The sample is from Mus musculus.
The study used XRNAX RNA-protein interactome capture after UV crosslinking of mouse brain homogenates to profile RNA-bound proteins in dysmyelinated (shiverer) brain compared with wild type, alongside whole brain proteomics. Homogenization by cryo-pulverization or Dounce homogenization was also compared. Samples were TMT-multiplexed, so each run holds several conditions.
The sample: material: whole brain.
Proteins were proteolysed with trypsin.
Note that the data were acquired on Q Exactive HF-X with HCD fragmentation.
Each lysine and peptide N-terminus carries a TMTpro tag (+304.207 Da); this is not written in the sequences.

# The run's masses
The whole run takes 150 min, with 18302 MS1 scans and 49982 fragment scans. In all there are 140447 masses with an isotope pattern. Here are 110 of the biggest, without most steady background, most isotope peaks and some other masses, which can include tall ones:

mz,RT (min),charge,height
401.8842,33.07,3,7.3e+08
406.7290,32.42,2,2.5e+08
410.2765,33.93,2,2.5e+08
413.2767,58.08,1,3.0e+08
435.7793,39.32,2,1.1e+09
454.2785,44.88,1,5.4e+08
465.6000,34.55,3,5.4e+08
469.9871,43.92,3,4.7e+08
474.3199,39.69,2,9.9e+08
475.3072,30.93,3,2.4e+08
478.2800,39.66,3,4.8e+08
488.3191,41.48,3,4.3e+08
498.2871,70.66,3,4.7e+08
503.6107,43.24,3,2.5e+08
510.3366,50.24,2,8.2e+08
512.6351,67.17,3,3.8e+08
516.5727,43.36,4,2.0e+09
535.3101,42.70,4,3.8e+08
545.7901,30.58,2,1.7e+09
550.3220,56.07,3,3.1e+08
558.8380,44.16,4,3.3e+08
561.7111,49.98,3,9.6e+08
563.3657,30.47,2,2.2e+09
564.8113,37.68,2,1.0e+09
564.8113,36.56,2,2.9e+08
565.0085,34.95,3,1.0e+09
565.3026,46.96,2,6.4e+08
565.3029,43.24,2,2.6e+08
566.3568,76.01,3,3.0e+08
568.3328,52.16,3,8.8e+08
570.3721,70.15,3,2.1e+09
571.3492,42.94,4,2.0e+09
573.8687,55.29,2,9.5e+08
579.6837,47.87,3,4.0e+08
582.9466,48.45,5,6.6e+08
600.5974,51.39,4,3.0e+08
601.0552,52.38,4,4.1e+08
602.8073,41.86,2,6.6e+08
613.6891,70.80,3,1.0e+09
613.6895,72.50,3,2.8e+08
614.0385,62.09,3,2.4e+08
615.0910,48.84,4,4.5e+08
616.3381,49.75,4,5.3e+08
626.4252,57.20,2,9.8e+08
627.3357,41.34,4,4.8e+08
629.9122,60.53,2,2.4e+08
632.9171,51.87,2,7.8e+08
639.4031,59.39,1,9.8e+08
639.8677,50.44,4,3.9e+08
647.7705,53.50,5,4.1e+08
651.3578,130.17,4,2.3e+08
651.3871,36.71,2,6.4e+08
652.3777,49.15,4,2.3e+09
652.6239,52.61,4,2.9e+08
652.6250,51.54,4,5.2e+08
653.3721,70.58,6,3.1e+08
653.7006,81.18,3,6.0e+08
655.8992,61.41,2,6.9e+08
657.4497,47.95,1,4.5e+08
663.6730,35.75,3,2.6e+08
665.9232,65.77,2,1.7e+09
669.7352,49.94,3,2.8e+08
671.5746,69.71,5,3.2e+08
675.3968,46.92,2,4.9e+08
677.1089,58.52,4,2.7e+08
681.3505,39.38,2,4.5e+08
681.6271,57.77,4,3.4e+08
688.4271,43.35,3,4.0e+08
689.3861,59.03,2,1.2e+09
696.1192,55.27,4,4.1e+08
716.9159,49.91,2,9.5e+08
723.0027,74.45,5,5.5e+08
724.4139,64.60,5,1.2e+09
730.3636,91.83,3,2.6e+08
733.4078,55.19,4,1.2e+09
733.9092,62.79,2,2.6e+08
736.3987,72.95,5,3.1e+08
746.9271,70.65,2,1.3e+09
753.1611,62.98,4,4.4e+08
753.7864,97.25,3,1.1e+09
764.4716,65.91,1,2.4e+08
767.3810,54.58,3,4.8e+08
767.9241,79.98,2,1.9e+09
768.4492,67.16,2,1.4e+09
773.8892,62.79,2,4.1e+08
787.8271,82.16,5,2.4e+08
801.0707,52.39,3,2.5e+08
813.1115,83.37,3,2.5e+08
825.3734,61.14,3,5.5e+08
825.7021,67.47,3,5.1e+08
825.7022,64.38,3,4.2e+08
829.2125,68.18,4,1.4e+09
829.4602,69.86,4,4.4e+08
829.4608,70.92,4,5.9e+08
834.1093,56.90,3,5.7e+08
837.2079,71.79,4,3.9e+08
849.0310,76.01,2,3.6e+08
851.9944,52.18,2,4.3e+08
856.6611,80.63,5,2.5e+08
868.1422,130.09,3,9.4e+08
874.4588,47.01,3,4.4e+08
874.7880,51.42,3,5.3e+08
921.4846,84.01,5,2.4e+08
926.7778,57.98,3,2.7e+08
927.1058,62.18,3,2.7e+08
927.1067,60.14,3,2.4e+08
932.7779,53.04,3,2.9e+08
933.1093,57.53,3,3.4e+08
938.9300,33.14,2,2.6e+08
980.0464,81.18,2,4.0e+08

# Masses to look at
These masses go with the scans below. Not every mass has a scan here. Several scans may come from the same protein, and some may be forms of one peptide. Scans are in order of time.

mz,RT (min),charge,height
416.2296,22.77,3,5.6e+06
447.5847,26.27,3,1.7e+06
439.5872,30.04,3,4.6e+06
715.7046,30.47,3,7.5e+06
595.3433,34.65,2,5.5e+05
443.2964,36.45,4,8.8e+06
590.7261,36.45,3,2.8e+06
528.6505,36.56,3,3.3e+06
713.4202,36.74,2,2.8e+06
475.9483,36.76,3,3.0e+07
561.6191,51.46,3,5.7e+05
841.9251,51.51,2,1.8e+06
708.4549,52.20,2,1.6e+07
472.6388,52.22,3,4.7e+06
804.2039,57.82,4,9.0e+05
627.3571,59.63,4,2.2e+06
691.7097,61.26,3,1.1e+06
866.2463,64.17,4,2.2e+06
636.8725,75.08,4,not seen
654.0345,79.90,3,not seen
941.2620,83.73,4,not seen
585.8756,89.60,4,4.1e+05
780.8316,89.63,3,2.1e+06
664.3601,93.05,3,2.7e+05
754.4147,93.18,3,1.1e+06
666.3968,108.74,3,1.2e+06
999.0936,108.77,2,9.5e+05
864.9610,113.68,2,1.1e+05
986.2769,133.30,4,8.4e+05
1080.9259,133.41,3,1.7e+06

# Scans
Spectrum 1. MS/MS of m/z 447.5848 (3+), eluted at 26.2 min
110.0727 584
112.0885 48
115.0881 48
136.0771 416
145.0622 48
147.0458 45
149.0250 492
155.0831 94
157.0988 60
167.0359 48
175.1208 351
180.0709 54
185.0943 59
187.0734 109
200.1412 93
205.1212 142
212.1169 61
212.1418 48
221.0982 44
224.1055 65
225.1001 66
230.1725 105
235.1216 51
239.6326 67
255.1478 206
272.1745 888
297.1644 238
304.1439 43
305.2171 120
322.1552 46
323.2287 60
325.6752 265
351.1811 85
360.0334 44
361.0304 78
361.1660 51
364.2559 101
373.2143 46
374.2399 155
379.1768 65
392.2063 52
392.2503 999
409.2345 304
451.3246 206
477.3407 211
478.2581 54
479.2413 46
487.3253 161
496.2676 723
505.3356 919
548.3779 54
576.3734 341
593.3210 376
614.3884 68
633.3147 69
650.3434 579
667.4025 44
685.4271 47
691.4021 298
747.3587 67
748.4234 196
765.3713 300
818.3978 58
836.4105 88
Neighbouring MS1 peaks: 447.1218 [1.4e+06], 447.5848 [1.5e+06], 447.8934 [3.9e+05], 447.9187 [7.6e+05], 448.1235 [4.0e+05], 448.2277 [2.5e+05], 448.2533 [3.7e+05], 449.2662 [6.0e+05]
Peak annotations:
mz,ion
110.0727,imm(H)
112.0885,imm(R-NH3)
155.0831,GP internal
157.0988,PS-CO internal
175.1208,y1
185.0943,PS internal
187.0734,AN[Deamidated] internal
205.1212,y3²⁺
225.1001,SH internal
235.1216,HP internal
239.6326,y4-H2O²⁺
255.1478,y2-NH3
272.1745,y2
297.1644,y5²⁺
304.1439,PSH-H2O internal
305.2171,cleaved tag
322.1552,PSH internal
325.6752,y6²⁺
364.2559,a1
379.1768,GPSH internal
392.2063,y3-NH3
392.2503,b1
409.2345,y3
477.3407,a2
478.2581,y4-H2O
479.2413,y4-NH3
487.3253,b2-H2O
496.2676,y4
505.3356,b2
548.3779,a3
576.3734,b3
593.3210,y5
633.3147,y6-NH3
650.3434,y6
691.4021,b4
747.3587,y7-H2O
748.4234,b5
765.3713,y7
818.3978,y8-H2O
836.4105,y8
Ranking:
1. SLAN[Deamidated]GPSHPR (confidence 0.99)
From: Pro-neuregulin-2, membrane-bound isoform (Nrg2, P56974)

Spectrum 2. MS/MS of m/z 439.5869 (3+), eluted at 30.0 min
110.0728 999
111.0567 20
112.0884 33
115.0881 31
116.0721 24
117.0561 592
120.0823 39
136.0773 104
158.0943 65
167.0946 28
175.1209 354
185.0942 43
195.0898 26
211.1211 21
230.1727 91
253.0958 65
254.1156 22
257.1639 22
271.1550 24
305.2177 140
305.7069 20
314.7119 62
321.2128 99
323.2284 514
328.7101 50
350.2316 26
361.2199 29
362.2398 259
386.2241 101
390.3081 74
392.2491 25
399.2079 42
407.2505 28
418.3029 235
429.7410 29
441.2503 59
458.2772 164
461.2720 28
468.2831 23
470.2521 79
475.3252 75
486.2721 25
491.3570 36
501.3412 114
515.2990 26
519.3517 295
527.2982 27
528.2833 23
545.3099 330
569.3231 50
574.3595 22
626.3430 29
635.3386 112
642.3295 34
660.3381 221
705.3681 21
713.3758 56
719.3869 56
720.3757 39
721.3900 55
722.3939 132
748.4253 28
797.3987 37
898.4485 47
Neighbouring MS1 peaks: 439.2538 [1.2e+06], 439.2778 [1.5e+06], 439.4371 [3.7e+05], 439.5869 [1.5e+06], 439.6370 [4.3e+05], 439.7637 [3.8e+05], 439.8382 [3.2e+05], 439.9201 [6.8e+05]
Peak annotations:
mz,ion
110.0728,imm(H)
112.0884,imm(R-NH3)
158.0943,y1-NH3
175.1209,y1
305.2177,cleaved tag
392.2491,a1
470.2521,y4
569.3231,y5
635.3386,b4
748.4253,b5
Ranking:
1. DGTGLVASHR (confidence 0.90)
From: Fibroblast growth factor receptor 3 (Fgfr3, Q61851)

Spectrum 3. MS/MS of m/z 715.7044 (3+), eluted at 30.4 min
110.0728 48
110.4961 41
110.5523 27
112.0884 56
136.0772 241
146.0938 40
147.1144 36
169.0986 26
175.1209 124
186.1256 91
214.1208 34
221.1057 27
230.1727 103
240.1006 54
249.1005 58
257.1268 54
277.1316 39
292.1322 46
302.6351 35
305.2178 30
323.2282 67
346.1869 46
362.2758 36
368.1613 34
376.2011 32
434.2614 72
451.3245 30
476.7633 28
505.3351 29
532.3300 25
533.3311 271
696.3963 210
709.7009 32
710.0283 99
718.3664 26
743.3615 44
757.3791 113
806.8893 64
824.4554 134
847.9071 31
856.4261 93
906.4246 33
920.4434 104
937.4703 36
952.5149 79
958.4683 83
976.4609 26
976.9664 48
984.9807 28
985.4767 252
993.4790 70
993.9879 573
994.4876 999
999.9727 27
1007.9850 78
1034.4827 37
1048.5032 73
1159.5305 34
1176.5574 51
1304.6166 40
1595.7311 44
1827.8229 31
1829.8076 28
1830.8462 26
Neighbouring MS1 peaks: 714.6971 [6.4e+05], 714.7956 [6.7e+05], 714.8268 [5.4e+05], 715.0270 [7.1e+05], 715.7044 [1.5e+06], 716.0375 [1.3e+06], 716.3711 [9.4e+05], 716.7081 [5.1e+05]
Peak annotations:
mz,ion
112.0884,imm(R-NH3)
136.0772,imm(Y)
175.1209,y1
305.2178,cleaved tag
346.1869,y3
434.2614,b1
505.3351,a2
533.3311,b2
696.3963,b3
709.7009,precursor-H2O³⁺
710.0283,precursor-NH3³⁺
757.3791,y8-NH3
806.8893,y14²⁺
824.4554,b4
847.9071,y15-NH3²⁺
856.4261,y15²⁺
920.4434,y9-NH3
937.4703,y9
952.5149,b5
1048.5032,y10-NH3
1176.5574,y11-NH3
1304.6166,y12-NH3
Ranking:
1. EVYQQQQYGSGGR[Methyl]GNR (confidence 0.80)
From: Heterogeneous nuclear ribonucleoprotein A/B (Hnrnpab, Q99020), if the peptide is right

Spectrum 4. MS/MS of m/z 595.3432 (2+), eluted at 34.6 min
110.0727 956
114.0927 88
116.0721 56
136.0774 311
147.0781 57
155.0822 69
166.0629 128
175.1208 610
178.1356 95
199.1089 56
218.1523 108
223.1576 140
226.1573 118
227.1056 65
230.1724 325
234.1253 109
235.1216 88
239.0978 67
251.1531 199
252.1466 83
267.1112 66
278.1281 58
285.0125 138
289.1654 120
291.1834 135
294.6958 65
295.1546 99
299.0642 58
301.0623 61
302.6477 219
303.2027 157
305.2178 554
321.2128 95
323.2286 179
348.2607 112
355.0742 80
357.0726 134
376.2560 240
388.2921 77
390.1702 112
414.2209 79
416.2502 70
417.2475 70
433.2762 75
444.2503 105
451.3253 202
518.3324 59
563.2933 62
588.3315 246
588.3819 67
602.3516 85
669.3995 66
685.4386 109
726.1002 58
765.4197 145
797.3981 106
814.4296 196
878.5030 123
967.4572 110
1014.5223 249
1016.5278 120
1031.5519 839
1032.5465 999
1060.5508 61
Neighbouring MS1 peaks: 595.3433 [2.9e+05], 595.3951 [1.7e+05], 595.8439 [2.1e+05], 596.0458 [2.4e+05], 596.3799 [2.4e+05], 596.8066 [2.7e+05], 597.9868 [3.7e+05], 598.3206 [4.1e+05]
Peak annotations:
mz,ion
110.0727,imm(H)
136.0774,imm(Y)
175.1208,y1
295.1546,y2-NH3
305.2178,cleaved tag
348.2607,a1
376.2560,b1
390.1702,PEY internal
414.2209,YLH internal
588.3315,y4
602.3516,b3
765.4197,b4
797.3981,y6-NH3
814.4296,y6
878.5030,b5
Ranking:
1. APEYLHR (confidence 0.90)
From: Ras GTPase-activating protein-binding protein 2 (G3bp2, P97379)

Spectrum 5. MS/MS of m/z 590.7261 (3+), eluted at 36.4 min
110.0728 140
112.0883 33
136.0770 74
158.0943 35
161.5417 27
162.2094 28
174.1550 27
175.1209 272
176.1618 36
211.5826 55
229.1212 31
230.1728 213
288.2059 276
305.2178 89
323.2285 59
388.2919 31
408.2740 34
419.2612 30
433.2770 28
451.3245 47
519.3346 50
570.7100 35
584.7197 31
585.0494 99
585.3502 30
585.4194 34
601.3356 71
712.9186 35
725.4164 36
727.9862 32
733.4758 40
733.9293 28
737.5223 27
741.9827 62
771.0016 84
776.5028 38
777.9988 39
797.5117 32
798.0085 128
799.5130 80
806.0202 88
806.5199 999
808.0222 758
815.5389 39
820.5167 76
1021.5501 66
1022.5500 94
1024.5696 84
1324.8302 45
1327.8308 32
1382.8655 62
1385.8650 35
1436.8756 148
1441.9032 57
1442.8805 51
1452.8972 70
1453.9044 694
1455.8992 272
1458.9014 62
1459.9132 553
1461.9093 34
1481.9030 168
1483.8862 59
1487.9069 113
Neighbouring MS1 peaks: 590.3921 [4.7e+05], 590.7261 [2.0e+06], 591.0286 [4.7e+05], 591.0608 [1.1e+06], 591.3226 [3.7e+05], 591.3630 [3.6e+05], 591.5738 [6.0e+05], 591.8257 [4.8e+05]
Peak annotations:
mz,ion
112.0883,imm(R-NH3)
158.0943,y1-NH3
175.1209,y1
288.2059,y2
305.2178,cleaved tag
584.7197,precursor-H2O³⁺
585.0494,precursor-NH3³⁺
585.4194,b2²⁺
601.3356,y5
733.4758,b5-NH3²⁺
737.5223,b1
741.9827,b5²⁺
Ranking:
1. KKPSELR (confidence 0.90)
From: General transcription factor IIF subunit 1 (Gtf2f1, Q3THK3)

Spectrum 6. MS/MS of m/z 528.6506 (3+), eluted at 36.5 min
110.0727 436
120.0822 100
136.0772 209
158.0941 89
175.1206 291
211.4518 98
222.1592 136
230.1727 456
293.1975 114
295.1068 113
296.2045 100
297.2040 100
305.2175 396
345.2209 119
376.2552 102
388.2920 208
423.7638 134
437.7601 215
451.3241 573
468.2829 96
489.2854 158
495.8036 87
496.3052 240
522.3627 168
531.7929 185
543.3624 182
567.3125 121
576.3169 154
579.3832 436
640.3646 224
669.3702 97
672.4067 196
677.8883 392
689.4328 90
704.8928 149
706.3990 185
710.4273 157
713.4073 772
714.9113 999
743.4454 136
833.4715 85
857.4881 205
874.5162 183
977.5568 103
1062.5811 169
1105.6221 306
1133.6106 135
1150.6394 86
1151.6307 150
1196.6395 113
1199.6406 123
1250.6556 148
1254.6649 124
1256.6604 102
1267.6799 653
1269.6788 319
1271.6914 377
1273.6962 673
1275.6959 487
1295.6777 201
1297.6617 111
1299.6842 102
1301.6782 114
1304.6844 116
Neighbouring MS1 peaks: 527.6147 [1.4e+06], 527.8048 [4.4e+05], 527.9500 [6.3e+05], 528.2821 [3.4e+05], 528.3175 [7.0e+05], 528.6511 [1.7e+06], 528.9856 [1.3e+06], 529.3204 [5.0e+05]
Peak annotations:
mz,ion
305.2175,cleaved tag
345.2209,b3²⁺
437.7601,b5²⁺
451.3241,y1
522.3627,y2
531.7929,b7²⁺
543.3624,b2-NH3
567.3125,b8²⁺
579.3832,y3
672.4067,b3-NH3
689.4328,b3
710.4273,y4
743.4454,b4-NH3
857.4881,b5-NH3
874.5162,b5
1062.5811,b7
1105.6221,a8
1133.6106,b8
Ranking:
1. RVQ[Deamidated]ANMGAK (confidence 0.98)
From: Methylmalonate-semialdehyde/malonate-semialdehyde dehydrogenase [acylating], mitochondrial (Aldh6a1, Q9EQ20)

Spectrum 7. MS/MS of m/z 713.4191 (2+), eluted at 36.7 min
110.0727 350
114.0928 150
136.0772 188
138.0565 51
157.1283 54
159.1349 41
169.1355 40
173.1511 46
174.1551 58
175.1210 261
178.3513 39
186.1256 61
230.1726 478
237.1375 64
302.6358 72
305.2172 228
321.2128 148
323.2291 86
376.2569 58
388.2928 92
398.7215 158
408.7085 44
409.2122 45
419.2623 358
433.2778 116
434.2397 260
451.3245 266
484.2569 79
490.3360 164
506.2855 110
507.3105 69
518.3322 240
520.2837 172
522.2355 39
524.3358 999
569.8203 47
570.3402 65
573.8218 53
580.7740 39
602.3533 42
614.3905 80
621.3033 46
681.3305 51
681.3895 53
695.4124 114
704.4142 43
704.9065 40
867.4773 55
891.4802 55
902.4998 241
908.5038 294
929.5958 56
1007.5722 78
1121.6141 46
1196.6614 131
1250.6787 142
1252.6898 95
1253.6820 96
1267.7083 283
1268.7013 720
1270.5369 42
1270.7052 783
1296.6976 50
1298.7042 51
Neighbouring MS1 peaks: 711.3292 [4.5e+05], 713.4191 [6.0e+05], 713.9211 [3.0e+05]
Peak annotations:
mz,ion
110.0727,imm(H)
175.1210,y1
305.2172,cleaved tag
419.2623,b1
490.3360,a2
507.3105,y4-NH3
518.3322,b2
520.2837,b7²⁺
522.2355,PATDH internal
524.3358,y4
569.8203,b8²⁺
621.3033,PATDHV internal
704.4142,precursor-H2O²⁺
704.9065,precursor-NH3²⁺
891.4802,y8-NH3
902.4998,b6
908.5038,y8
1007.5722,y9
Ranking:
1. NVPATDHVIR (confidence 0.98)
From: Pro-neuregulin-2, membrane-bound isoform (Nrg2, P56974)

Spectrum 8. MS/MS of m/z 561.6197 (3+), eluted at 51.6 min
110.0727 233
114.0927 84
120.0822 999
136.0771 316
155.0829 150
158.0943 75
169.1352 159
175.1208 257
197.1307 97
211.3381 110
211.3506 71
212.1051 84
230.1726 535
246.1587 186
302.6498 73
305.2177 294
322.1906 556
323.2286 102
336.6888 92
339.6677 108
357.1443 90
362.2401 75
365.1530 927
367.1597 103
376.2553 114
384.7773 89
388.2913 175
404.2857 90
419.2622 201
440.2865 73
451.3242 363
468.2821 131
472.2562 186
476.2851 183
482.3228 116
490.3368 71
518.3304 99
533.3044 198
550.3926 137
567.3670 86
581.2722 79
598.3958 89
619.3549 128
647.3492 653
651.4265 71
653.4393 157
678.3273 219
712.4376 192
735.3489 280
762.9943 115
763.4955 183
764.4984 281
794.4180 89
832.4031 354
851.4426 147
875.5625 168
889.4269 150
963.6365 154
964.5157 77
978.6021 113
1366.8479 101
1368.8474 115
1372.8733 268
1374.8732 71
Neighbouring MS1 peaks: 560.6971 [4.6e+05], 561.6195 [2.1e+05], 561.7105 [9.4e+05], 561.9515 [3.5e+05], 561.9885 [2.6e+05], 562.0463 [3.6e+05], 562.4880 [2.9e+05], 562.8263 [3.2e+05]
Peak annotations:
mz,ion
120.0822,imm(F)
158.0943,y1-NH3
175.1208,y1
212.1051,GPG internal
305.2177,cleaved tag
322.1906,y2
339.6677,y6²⁺
357.1443,PGSN[Deamidated] internal
362.2401,b1
419.2622,b2
476.2851,b3
533.3044,b4
581.2722,y5
619.3549,a5
647.3492,b5
678.3273,y6
735.3489,y7
794.4180,b6
832.4031,y8
851.4426,b7
889.4269,y9
Ranking:
1. GGGGNFGPGPGSN[Deamidated]FR (confidence 0.98)
From: Heterogeneous nuclear ribonucleoproteins A2/B1 (Hnrnpa2b1, O88569)

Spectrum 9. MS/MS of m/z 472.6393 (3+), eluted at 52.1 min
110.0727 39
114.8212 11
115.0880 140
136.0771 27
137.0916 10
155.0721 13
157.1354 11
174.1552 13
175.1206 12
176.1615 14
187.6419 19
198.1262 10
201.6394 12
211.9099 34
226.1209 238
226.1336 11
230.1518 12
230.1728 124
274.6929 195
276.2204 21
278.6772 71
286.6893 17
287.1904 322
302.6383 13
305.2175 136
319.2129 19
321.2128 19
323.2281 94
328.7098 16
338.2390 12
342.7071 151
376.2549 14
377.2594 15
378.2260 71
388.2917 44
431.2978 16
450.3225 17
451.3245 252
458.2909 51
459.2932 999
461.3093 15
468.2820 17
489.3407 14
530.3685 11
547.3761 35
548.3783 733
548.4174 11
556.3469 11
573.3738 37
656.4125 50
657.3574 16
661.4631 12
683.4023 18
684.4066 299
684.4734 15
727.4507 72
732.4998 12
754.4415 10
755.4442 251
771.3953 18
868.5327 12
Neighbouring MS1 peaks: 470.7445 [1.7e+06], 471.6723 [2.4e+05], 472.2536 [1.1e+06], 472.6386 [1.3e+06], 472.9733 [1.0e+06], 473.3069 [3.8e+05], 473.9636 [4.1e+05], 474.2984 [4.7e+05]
Peak annotations:
mz,ion
198.1262,PQ-CO internal
226.1209,PQ internal
274.6929,y2²⁺
305.2175,cleaved tag
431.2978,a2
451.3245,y1
459.2932,b2
530.3685,y2-H2O
548.3783,y2
556.3469,b3
656.4125,a4
661.4631,y3
684.4066,b4
727.4507,a5
732.4998,y4
755.4442,b5
868.5327,b6
Ranking:
1. PGPQALPK (confidence 0.90)

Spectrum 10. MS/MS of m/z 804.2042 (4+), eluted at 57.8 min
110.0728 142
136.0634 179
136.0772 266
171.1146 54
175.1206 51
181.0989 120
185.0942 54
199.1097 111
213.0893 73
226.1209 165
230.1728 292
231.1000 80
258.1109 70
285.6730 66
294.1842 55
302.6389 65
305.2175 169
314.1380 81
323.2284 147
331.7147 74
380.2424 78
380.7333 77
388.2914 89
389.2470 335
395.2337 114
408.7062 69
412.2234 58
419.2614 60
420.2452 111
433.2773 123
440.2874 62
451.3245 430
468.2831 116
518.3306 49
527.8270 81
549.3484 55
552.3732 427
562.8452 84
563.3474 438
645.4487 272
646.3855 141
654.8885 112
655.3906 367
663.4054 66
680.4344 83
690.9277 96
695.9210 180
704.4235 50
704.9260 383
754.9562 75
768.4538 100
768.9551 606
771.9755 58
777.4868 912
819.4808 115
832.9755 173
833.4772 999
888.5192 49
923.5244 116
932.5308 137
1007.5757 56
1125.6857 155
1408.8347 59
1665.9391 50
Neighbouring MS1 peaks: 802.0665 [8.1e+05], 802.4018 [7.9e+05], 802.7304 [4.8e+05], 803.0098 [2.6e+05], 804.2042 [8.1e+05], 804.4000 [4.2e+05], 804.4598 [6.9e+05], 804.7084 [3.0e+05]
Peak annotations:
mz,ion
171.1146,PT-CO internal
181.0989,PT-H2O internal
185.0942,PS internal
199.1097,PT internal
213.0893,ET-H2O internal
226.1209,PQ internal
231.1000,ET internal
258.1109,QE internal
305.2175,cleaved tag
331.7147,y3-H2O²⁺
380.2424,y4-H2O²⁺
380.7333,y4-NH3²⁺
389.2470,y4²⁺
412.2234,PSVQ internal
451.3245,y1
527.8270,b4²⁺
552.3732,y2
563.3474,b5²⁺
646.3855,b7-H2O²⁺
655.3906,b7²⁺
663.4054,y3-NH3
680.4344,y3
695.9210,b8-H2O²⁺
704.9260,b8²⁺
768.9551,b9²⁺
777.4868,y4
833.4772,b10²⁺
888.5192,y5-H2O
923.5244,b12-H2O²⁺
932.5308,b12²⁺
1007.5757,y6
1125.6857,b5
1408.8347,b8
1665.9391,b10
Ranking:
1. KETSAPSVQEPTLTETEPQTK (confidence 0.99)
From: Microtubule-associated protein 2 (Map2, P20357)

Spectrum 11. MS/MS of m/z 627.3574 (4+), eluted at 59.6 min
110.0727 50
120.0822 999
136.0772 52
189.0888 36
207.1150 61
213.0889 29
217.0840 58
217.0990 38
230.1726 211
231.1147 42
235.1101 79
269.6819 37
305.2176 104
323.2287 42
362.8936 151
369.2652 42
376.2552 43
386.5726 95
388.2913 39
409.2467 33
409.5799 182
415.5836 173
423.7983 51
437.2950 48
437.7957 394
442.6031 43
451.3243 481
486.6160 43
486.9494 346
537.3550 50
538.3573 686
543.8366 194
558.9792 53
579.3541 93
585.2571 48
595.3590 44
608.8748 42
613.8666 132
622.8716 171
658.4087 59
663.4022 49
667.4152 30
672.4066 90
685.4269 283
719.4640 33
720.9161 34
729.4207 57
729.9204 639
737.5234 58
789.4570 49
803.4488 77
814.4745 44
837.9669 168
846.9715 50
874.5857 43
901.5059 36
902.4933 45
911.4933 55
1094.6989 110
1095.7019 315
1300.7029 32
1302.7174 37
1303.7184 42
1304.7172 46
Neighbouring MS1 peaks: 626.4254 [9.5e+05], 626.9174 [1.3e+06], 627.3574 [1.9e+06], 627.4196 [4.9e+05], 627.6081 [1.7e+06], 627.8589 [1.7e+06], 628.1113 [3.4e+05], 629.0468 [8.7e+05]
Peak annotations:
mz,ion
110.0727,imm(H)
120.0822,imm(F)
189.0888,SE-CO internal
207.1150,FS-CO internal
213.0889,PD internal
217.0840,SE internal
217.0990,FS-H2O internal
235.1101,FS internal
269.6819,y2²⁺
305.2176,cleaved tag
362.8936,b4³⁺
369.2652,b1²⁺
386.5726,b5³⁺
415.5836,b6³⁺
437.7957,b2²⁺
451.3243,y1
486.9494,b8³⁺
538.3573,y2
543.8366,b4²⁺
579.3541,b5²⁺
585.2571,PDASVN[Deamidated] internal
613.8666,b6-H2O²⁺
622.8716,b6²⁺
663.4022,b7-H2O²⁺
667.4152,y3-H2O
672.4066,b7²⁺
685.4269,y3
720.9161,b8-H2O²⁺
729.9204,b8²⁺
737.5234,b1
803.4488,b9²⁺
814.4745,y4
837.9669,b10-H2O²⁺
846.9715,b10²⁺
874.5857,b2
901.5059,y5
902.4933,b11-H2O²⁺
911.4933,b11²⁺
Ranking:
1. KHPDASVN[Deamidated]FSEFSK (confidence 0.99)
From: High mobility group protein B1 (Hmgb1, P63158)

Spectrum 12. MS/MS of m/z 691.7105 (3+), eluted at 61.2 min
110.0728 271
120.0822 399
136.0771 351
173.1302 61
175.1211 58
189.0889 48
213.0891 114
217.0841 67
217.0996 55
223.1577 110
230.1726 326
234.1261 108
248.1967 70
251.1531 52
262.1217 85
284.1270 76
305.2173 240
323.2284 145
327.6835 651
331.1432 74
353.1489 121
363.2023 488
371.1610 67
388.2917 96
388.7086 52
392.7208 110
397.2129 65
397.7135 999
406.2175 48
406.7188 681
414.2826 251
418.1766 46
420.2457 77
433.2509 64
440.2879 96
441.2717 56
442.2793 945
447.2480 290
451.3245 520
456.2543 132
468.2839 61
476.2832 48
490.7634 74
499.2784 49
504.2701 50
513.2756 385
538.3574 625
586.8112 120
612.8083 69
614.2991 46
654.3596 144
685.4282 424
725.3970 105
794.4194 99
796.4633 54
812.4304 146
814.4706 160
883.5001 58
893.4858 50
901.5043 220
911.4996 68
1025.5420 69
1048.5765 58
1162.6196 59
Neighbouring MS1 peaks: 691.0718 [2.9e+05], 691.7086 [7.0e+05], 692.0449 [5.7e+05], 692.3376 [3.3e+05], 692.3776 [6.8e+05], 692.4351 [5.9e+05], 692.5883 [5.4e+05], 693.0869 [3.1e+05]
Relative to scan 11, the neutral mass is about 433.29 Da lighter. The peaks in common include scan 11's y1, y2, y3, y4 and y5. Moved by the same mass, divided by the ion's charge: scan 11's b8²⁺ to 513.2756 (b7²⁺ here), b9²⁺ to 586.8112 (b8²⁺ here).
Peak annotations:
mz,ion
110.0728,imm(H)
120.0822,imm(F)
189.0889,SE-CO internal
213.0891,PD internal
217.0841,SE internal
234.1261,NF-CO internal
262.1217,NF internal
284.1270,PDA internal
305.2173,cleaved tag
327.6835,b3²⁺
363.2023,b4²⁺
371.1610,PDAS internal
397.7135,b5-H2O²⁺
406.7188,b5²⁺
414.2826,a1
442.2793,b1
447.2480,b6-H2O²⁺
451.3245,y1
456.2543,b6²⁺
504.2701,b7-H2O²⁺
513.2756,b7²⁺
538.3574,y2
586.8112,b8²⁺
654.3596,b3
685.4282,y3
725.3970,b4
794.4194,b5-H2O
796.4633,y4-H2O
812.4304,b5
814.4706,y4
883.5001,y5-H2O
893.4858,b6-H2O
901.5043,y5
911.4996,b6
1025.5420,b7
1048.5765,y6
1162.6196,y7
Ranking:
1. HPDASVNFSEFSK (confidence 0.99)
From: High mobility group protein B1 (Hmgb1, P63158)

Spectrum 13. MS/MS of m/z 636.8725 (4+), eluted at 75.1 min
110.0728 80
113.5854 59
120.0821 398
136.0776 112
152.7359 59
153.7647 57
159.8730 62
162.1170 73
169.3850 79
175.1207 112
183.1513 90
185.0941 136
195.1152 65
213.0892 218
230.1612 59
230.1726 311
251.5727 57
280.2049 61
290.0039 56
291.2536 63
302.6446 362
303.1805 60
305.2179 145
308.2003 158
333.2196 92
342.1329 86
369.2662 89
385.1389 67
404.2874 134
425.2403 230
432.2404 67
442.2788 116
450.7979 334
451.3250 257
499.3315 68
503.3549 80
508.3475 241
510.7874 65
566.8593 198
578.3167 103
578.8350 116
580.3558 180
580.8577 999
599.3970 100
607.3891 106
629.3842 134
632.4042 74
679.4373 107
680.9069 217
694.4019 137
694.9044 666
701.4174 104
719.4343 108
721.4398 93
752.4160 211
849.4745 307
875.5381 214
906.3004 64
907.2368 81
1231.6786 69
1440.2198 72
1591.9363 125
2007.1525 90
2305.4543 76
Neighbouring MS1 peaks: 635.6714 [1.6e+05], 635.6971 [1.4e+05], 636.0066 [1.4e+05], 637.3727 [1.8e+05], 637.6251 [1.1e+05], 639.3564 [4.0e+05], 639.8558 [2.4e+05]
Peak annotations:
mz,ion
136.0776,imm(Y)
305.2179,cleaved tag
308.2003,PPL internal
342.1329,PDE internal
369.2662,b1²⁺
425.2403,y5²⁺
450.7979,b2²⁺
451.3250,y1
508.3475,y2
578.8350,y8²⁺
580.8577,b4²⁺
629.3842,b5²⁺
694.9044,b6²⁺
752.4160,y4
849.4745,y5
Ranking:
1. KYPYPMPPLPDEGK (confidence 0.99)
From: Disintegrin and metalloproteinase domain-containing protein 22 (Adam22, Q9R1V6)

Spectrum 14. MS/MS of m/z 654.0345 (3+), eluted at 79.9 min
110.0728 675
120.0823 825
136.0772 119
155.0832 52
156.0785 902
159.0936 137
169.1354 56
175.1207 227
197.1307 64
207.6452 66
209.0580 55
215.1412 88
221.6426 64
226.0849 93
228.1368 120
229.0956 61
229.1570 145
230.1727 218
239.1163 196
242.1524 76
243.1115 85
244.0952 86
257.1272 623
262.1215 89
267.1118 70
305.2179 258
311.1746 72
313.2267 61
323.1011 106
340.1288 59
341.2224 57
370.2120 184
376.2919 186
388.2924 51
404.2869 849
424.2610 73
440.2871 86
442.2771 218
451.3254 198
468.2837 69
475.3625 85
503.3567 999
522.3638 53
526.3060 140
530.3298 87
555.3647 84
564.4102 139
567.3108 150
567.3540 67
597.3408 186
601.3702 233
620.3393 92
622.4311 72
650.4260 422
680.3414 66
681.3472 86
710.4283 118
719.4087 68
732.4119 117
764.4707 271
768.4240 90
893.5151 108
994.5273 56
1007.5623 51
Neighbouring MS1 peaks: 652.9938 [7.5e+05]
Peak annotations: no ion series assigned
Ranking: none found

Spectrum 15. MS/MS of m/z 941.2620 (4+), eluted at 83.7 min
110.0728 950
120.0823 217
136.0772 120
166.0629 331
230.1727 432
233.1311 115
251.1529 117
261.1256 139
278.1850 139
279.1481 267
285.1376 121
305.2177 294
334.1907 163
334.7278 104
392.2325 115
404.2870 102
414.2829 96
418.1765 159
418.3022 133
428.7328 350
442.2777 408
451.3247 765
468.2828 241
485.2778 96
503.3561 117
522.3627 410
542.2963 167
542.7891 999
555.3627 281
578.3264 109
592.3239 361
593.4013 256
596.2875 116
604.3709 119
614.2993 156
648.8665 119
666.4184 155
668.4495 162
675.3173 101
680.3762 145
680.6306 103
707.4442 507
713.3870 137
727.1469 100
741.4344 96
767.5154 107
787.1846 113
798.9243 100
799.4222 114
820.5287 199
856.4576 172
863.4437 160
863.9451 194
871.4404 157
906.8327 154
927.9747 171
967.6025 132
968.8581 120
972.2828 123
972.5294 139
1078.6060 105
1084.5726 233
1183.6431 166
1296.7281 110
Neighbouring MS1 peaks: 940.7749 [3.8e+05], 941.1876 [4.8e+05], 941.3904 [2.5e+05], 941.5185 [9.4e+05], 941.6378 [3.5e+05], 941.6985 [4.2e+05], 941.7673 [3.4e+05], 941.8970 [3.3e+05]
Peak annotations: no ion series assigned
Ranking: unassigned

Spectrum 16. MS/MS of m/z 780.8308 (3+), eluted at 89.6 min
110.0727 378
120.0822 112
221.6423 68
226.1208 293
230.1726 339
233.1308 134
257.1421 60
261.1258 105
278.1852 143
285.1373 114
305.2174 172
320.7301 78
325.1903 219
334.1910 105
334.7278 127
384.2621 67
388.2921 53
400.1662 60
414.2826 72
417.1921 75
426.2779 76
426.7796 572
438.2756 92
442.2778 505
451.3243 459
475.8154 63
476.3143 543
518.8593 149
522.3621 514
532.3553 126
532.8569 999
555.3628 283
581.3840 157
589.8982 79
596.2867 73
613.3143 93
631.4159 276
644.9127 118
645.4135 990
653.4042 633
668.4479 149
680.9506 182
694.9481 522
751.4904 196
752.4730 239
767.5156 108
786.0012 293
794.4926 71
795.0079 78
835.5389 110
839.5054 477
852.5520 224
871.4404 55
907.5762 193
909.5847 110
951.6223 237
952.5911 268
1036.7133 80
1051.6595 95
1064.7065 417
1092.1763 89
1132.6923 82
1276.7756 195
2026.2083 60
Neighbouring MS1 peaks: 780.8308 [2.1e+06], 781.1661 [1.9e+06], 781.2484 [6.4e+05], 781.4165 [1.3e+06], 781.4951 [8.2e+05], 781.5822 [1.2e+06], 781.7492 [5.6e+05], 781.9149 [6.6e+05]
Peak annotations:
mz,ion
226.1208,PQ internal
305.2174,cleaved tag
325.1903,PQV internal
426.7796,b2²⁺
438.2756,VLPQ internal
451.3243,y1
476.3143,b3²⁺
522.3621,y2
532.8569,b4²⁺
581.3840,b5²⁺
645.4135,b6²⁺
653.4042,y3
694.9481,b7²⁺
751.4904,b8²⁺
752.4730,y4
786.0012,b9-H2O²⁺
795.0079,b9²⁺
835.5389,b10-H2O²⁺
839.5054,y5
852.5520,b2
951.6223,b3
952.5911,y6
1036.7133,a4
1051.6595,y7
1064.7065,b4
1276.7756,y9
Ranking:
1. KDVLPQVLSVMAK (confidence 0.99)
From: PNMA family member 8B (Pnma8b, G3X9N3)

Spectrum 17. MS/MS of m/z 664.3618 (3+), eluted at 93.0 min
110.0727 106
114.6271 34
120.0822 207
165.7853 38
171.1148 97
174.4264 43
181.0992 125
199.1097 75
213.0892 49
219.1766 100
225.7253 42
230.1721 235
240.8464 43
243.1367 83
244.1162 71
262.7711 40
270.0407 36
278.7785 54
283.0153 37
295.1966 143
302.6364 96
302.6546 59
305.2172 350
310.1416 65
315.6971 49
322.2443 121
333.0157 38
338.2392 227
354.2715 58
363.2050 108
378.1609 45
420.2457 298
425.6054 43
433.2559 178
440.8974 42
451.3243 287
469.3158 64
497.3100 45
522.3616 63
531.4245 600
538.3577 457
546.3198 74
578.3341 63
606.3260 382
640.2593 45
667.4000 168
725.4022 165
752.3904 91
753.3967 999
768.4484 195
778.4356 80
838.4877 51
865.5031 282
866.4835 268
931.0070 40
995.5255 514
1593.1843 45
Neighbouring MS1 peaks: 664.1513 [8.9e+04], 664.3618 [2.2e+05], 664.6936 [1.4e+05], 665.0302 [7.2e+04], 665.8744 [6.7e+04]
Peak annotations:
mz,ion
120.0822,imm(F)
171.1148,PT-CO internal
181.0992,PT-H2O internal
199.1097,PT internal
243.1367,IE internal
305.2172,cleaved tag
420.2457,b1
433.2559,y5²⁺
451.3243,y1
538.3577,y2
578.3341,a2
606.3260,b2
667.4000,y3
725.4022,a3
753.3967,b3
768.4484,y4
838.4877,a4
865.5031,y5
866.4835,b4
995.5255,b5
Ranking:
1. DWFIEMPTESK (confidence 0.99)
From: Microtubule-associated protein 2 (Map2, P20357)

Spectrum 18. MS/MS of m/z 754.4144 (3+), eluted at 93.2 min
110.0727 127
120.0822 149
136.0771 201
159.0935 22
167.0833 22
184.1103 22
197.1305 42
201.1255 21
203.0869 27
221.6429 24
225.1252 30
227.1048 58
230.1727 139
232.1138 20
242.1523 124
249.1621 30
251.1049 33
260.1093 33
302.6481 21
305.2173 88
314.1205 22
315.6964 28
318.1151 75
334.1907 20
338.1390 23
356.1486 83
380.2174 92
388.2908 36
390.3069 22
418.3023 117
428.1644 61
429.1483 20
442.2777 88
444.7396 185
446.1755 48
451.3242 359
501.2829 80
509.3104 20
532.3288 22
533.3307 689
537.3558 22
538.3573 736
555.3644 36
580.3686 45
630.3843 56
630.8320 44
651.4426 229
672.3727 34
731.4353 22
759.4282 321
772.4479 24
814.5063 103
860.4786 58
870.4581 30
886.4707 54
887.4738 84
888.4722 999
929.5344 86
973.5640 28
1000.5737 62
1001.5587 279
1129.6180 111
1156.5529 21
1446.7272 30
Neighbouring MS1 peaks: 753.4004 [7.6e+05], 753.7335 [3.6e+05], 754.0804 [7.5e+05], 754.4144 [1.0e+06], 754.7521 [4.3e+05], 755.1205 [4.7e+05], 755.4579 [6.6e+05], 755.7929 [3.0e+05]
Peak annotations:
mz,ion
136.0771,imm(Y)
201.1255,IS internal
203.0869,MA internal
227.1048,PE internal
232.1138,QM-CO internal
242.1523,IQ internal
260.1093,QM internal
305.2173,cleaved tag
318.1151,MAD internal
338.1390,PEE-H2O internal
356.1486,PEE internal
390.3069,a1
418.3023,b1
446.1755,QMAD internal
451.3242,y1
533.3307,b2
538.3573,y2
630.3843,b3
651.4426,y3
731.4353,a4
759.4282,b4
814.5063,y4
860.4786,a5
870.4581,b5-H2O
888.4722,b5
929.5344,y5
973.5640,a6
1000.5737,y6
1001.5587,b6
1129.6180,b7
1446.7272,b10
Ranking:
1. LDPEEIQMADYISK with an M+1 precursor (confidence 0.99)
From: Pro-neuregulin-2, membrane-bound isoform (Nrg2, P56974)

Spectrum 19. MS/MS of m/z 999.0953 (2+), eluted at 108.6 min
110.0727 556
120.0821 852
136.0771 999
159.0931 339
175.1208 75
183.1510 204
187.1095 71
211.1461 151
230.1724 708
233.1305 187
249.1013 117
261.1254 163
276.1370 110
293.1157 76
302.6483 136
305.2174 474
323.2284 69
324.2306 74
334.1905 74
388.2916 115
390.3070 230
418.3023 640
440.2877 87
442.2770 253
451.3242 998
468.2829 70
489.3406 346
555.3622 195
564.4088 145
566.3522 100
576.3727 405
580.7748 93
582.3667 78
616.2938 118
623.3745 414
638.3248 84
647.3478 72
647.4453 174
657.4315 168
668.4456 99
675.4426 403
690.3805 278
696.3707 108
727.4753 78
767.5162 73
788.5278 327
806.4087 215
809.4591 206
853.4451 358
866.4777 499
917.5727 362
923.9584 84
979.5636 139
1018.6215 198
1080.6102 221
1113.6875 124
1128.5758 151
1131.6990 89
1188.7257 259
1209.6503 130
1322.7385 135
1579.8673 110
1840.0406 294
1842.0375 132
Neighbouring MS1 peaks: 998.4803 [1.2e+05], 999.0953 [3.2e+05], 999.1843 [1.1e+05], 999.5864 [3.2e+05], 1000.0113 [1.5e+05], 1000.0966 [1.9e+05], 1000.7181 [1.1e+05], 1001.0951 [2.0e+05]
Peak annotations:
mz,ion
159.0931,imm(W)
187.1095,SV internal
305.2174,cleaved tag
390.3070,a1
418.3023,b1
451.3242,y1
489.3406,b2
566.3522,y2
576.3727,b3
623.3745,y3
647.4453,a4
657.4315,b4-H2O
675.4426,b4
788.5278,b5
809.4591,y4
866.4777,y5
917.5727,b6
979.5636,y6
1018.6215,b7
1080.6102,y7
1113.6875,b8-H2O
1131.6990,b8
1188.7257,b9
1209.6503,y8
1322.7385,y9
1579.8673,y12
Ranking:
1. IASVIETLGWGDK (confidence 0.99)
From: PNMA family member 8B (Pnma8b, G3X9N3)

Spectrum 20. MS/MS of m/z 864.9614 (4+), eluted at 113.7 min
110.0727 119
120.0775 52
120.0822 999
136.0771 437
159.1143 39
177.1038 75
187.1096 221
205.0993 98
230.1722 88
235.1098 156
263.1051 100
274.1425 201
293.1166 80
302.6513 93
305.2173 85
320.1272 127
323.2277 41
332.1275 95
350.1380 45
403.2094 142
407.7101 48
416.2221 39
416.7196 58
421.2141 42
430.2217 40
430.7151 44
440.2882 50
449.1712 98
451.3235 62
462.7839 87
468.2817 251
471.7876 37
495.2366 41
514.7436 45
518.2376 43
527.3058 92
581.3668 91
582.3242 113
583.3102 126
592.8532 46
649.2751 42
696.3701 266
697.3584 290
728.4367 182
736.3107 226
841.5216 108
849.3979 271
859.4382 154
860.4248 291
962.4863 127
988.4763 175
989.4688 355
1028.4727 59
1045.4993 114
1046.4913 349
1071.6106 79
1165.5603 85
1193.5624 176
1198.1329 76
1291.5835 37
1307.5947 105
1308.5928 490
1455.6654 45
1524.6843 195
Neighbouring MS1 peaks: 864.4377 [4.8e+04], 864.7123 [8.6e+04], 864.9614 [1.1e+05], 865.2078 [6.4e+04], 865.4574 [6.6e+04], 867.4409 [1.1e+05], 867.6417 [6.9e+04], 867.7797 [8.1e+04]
Peak annotations:
mz,ion
110.0727,imm(H)
120.0822,imm(F)
136.0771,imm(Y)
305.2173,cleaved tag
403.2094,y3
440.2882,a1
468.2817,b1
518.2376,y4
581.3668,b2
649.2751,y5
728.4367,b3
736.3107,y6
841.5216,b4
849.3979,y7
962.4863,y8
1071.6106,b6
1198.1329,b18²⁺
Ranking:
1. YLFLTELSQVQTHISDTNVILSMDNNR with an M+1 precursor (confidence 0.90)

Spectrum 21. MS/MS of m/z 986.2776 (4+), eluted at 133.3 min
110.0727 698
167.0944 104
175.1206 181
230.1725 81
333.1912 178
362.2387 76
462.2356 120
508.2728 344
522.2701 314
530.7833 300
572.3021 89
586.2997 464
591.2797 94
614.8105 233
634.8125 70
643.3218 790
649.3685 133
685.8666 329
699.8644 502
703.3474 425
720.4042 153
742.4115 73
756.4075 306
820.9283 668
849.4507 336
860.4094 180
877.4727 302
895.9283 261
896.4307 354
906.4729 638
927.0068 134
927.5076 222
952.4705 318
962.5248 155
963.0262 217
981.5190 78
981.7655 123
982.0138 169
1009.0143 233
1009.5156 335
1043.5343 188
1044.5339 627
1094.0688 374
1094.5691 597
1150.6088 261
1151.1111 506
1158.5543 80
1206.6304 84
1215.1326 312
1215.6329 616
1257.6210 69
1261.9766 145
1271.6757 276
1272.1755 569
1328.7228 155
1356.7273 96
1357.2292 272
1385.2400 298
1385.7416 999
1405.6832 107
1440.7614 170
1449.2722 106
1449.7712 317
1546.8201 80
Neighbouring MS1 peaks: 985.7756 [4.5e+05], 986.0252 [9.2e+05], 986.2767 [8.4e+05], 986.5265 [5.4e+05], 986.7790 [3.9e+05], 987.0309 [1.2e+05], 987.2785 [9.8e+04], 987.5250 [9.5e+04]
Peak annotations:
mz,ion
110.0727,imm(H)
175.1206,y1
333.1912,y3
362.2387,b1
462.2356,y4
522.2701,b7²⁺
586.2997,b8²⁺
591.2797,y5
614.8105,b9²⁺
634.8125,b10-NH3²⁺
643.3218,b10²⁺
649.3685,b3
699.8644,b11²⁺
703.3474,y12²⁺
720.4042,b4
756.4075,b12²⁺
820.9283,b13²⁺
849.4507,b5
860.4094,y15²⁺
877.4727,b14²⁺
895.9283,y16²⁺
896.4307,y16²⁺ isotope
906.4729,b6
927.0068,b15²⁺
927.5076,b15²⁺ isotope
952.4705,y17²⁺
962.5248,b16²⁺
963.0262,b16²⁺ isotope
981.5190,precursor-NH3⁴⁺
981.7655,precursor-NH3⁴⁺ isotope
982.0138,precursor-NH3⁴⁺ 2nd isotope
1009.0143,y18²⁺
1009.5156,y18²⁺ isotope
1043.5343,b7
1044.5339,y19²⁺
1094.0688,y20²⁺
1094.5691,y20²⁺ isotope
1150.6088,y21²⁺
1151.1111,y21²⁺ isotope
1158.5543,y10-NH3
1215.1326,y22²⁺
1215.6329,y22²⁺ isotope
1257.6210,y11-NH3
1271.6757,y23²⁺
1272.1755,y23²⁺ isotope
1356.7273,y25²⁺
1357.2292,y25²⁺ isotope
1385.2400,y26²⁺
1385.7416,y26²⁺ isotope
1405.6832,y12
1440.7614,y27-NH3²⁺
1449.2722,y27²⁺
1449.7712,y27²⁺ isotope
Ranking:
1. GWTAEGHQGGLLELVALLAAQDMVEAVREEEASR with an M+2 precursor (confidence 0.99)
From: PNMA family member 8B (Pnma8b, G3X9N3)

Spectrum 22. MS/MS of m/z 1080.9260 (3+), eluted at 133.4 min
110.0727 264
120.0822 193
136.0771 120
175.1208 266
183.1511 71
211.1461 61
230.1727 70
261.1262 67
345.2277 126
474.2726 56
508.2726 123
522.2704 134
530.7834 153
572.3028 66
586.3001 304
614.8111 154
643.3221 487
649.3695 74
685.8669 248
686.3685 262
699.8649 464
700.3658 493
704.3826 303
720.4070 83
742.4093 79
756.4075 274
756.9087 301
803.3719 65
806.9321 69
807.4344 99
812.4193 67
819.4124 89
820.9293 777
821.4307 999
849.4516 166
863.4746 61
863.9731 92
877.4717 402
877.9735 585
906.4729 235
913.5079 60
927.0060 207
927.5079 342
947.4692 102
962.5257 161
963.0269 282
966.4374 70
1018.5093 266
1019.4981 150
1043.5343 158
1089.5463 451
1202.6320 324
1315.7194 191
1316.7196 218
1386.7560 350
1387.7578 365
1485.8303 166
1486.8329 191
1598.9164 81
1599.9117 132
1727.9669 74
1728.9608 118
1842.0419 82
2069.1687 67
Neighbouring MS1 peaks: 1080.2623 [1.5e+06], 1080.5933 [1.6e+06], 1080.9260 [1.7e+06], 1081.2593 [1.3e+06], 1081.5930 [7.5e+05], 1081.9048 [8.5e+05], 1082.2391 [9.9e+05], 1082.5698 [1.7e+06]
Peak annotations:
mz,ion
110.0727,imm(H)
175.1208,y1
345.2277,y3
474.2726,y4
522.2704,b7²⁺
586.3001,b8²⁺
614.8111,b9²⁺
643.3221,b10²⁺
649.3695,b3
686.3685,y6-H2O
699.8649,b11²⁺
700.3658,b11²⁺ isotope
704.3826,y6
720.4070,b4
756.4075,b12²⁺
756.9087,b12²⁺ isotope
812.4193,b13-NH3²⁺
819.4124,y7
820.9293,b13²⁺
821.4307,b13²⁺ isotope
849.4516,b5
877.4717,b14²⁺
877.9735,b14²⁺ isotope
906.4729,b6
927.0060,b15²⁺
927.5079,b15²⁺ isotope
947.4692,y8
962.5257,b16²⁺
963.0269,b16²⁺ isotope
1018.5093,y9
1043.5343,b7
1089.5463,y10
1202.6320,y11
1315.7194,y12
1316.7196,y12 isotope
1386.7560,y13
1387.7578,y13 isotope
1485.8303,y14
1486.8329,y14 isotope
1598.9164,y15
1599.9117,y15 isotope
1727.9669,y16
1728.9608,y16 isotope
Ranking:
1. GWTAEGHQGGLLELVALLAAQDMVEAVR with an M+2 precursor (confidence 0.99)
From: PNMA family member 8B (Pnma8b, G3X9N3)

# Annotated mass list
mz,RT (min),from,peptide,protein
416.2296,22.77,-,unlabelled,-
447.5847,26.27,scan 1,SLAN[Deamidated]GPSHPR,Nrg2
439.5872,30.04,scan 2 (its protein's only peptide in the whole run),DGTGLVASHR,Fgfr3 (rests on one peptide)
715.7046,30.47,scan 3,EVYQQQQYGSGGR[Methyl]GNR (uncertain),"Hnrnpab, if the peptide is right"
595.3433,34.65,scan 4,APEYLHR,G3bp2
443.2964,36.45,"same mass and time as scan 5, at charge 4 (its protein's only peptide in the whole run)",KKPSELR,Gtf2f1 (rests on one peptide)
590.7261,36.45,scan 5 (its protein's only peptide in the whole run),KKPSELR,Gtf2f1 (rests on one peptide)
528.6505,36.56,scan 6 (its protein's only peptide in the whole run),RVQ[Deamidated]ANMGAK,Aldh6a1 (rests on one peptide)
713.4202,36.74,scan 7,NVPATDHVIR,Nrg2
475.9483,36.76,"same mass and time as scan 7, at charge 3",NVPATDHVIR,Nrg2
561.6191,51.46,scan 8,GGGGNFGPGPGSN[Deamidated]FR,Hnrnpa2b1
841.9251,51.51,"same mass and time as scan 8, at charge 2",GGGGNFGPGPGSN[Deamidated]FR,Hnrnpa2b1
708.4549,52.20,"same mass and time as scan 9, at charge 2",PGPQALPK,-
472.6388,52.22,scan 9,PGPQALPK,-
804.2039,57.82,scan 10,KETSAPSVQEPTLTETEPQTK,Map2
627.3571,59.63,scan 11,KHPDASVN[Deamidated]FSEFSK,Hmgb1
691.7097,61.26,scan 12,HPDASVNFSEFSK,Hmgb1
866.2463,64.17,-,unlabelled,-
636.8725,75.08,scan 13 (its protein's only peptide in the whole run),KYPYPMPPLPDEGK,Adam22 (rests on one peptide)
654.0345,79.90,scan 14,unlabelled,-
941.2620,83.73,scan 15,unlabelled,-
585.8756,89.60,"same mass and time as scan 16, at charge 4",KDVLPQVLSVMAK,Pnma8b
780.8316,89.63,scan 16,KDVLPQVLSVMAK,Pnma8b
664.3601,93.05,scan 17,DWFIEMPTESK,Map2
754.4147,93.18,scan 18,LDPEEIQMADYISK with an M+1 precursor,Nrg2
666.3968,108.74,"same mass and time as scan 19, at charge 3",IASVIETLGWGDK,Pnma8b
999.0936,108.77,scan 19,IASVIETLGWGDK,Pnma8b
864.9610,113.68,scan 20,YLFLTELSQVQTHISDTNVILSMDNNR with an M+1 precursor,-
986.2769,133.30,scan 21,GWTAEGHQGGLLELVALLAAQDMVEAVREEEASR with an M+2 precursor,Pnma8b
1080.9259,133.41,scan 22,GWTAEGHQGGLLELVALLAAQDMVEAVR with an M+2 precursor,Pnma8b

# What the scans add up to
- Scans 1, 7 and 18: 3 peptides of Pro-neuregulin-2, membrane-bound isoform (Nrg2, P56974). These scans cover residues 363-396 of its 756 residues.
- Scans 10 and 17: 2 peptides of Microtubule-associated protein 2 (Map2, P20357). These scans cover residues 262-272 and 419-439 of its 1828 residues.
- Scans 11 and 12: 2 peptides of High mobility group protein B1 (Hmgb1, P63158). These scans cover residues 30-43 of its 215 residues.
- Scans 16, 19, 21 and 22: 4 peptides of PNMA family member 8B (Pnma8b, G3X9N3). These scans cover residues 372-384, 388-400 and 456-489 of its 661 residues.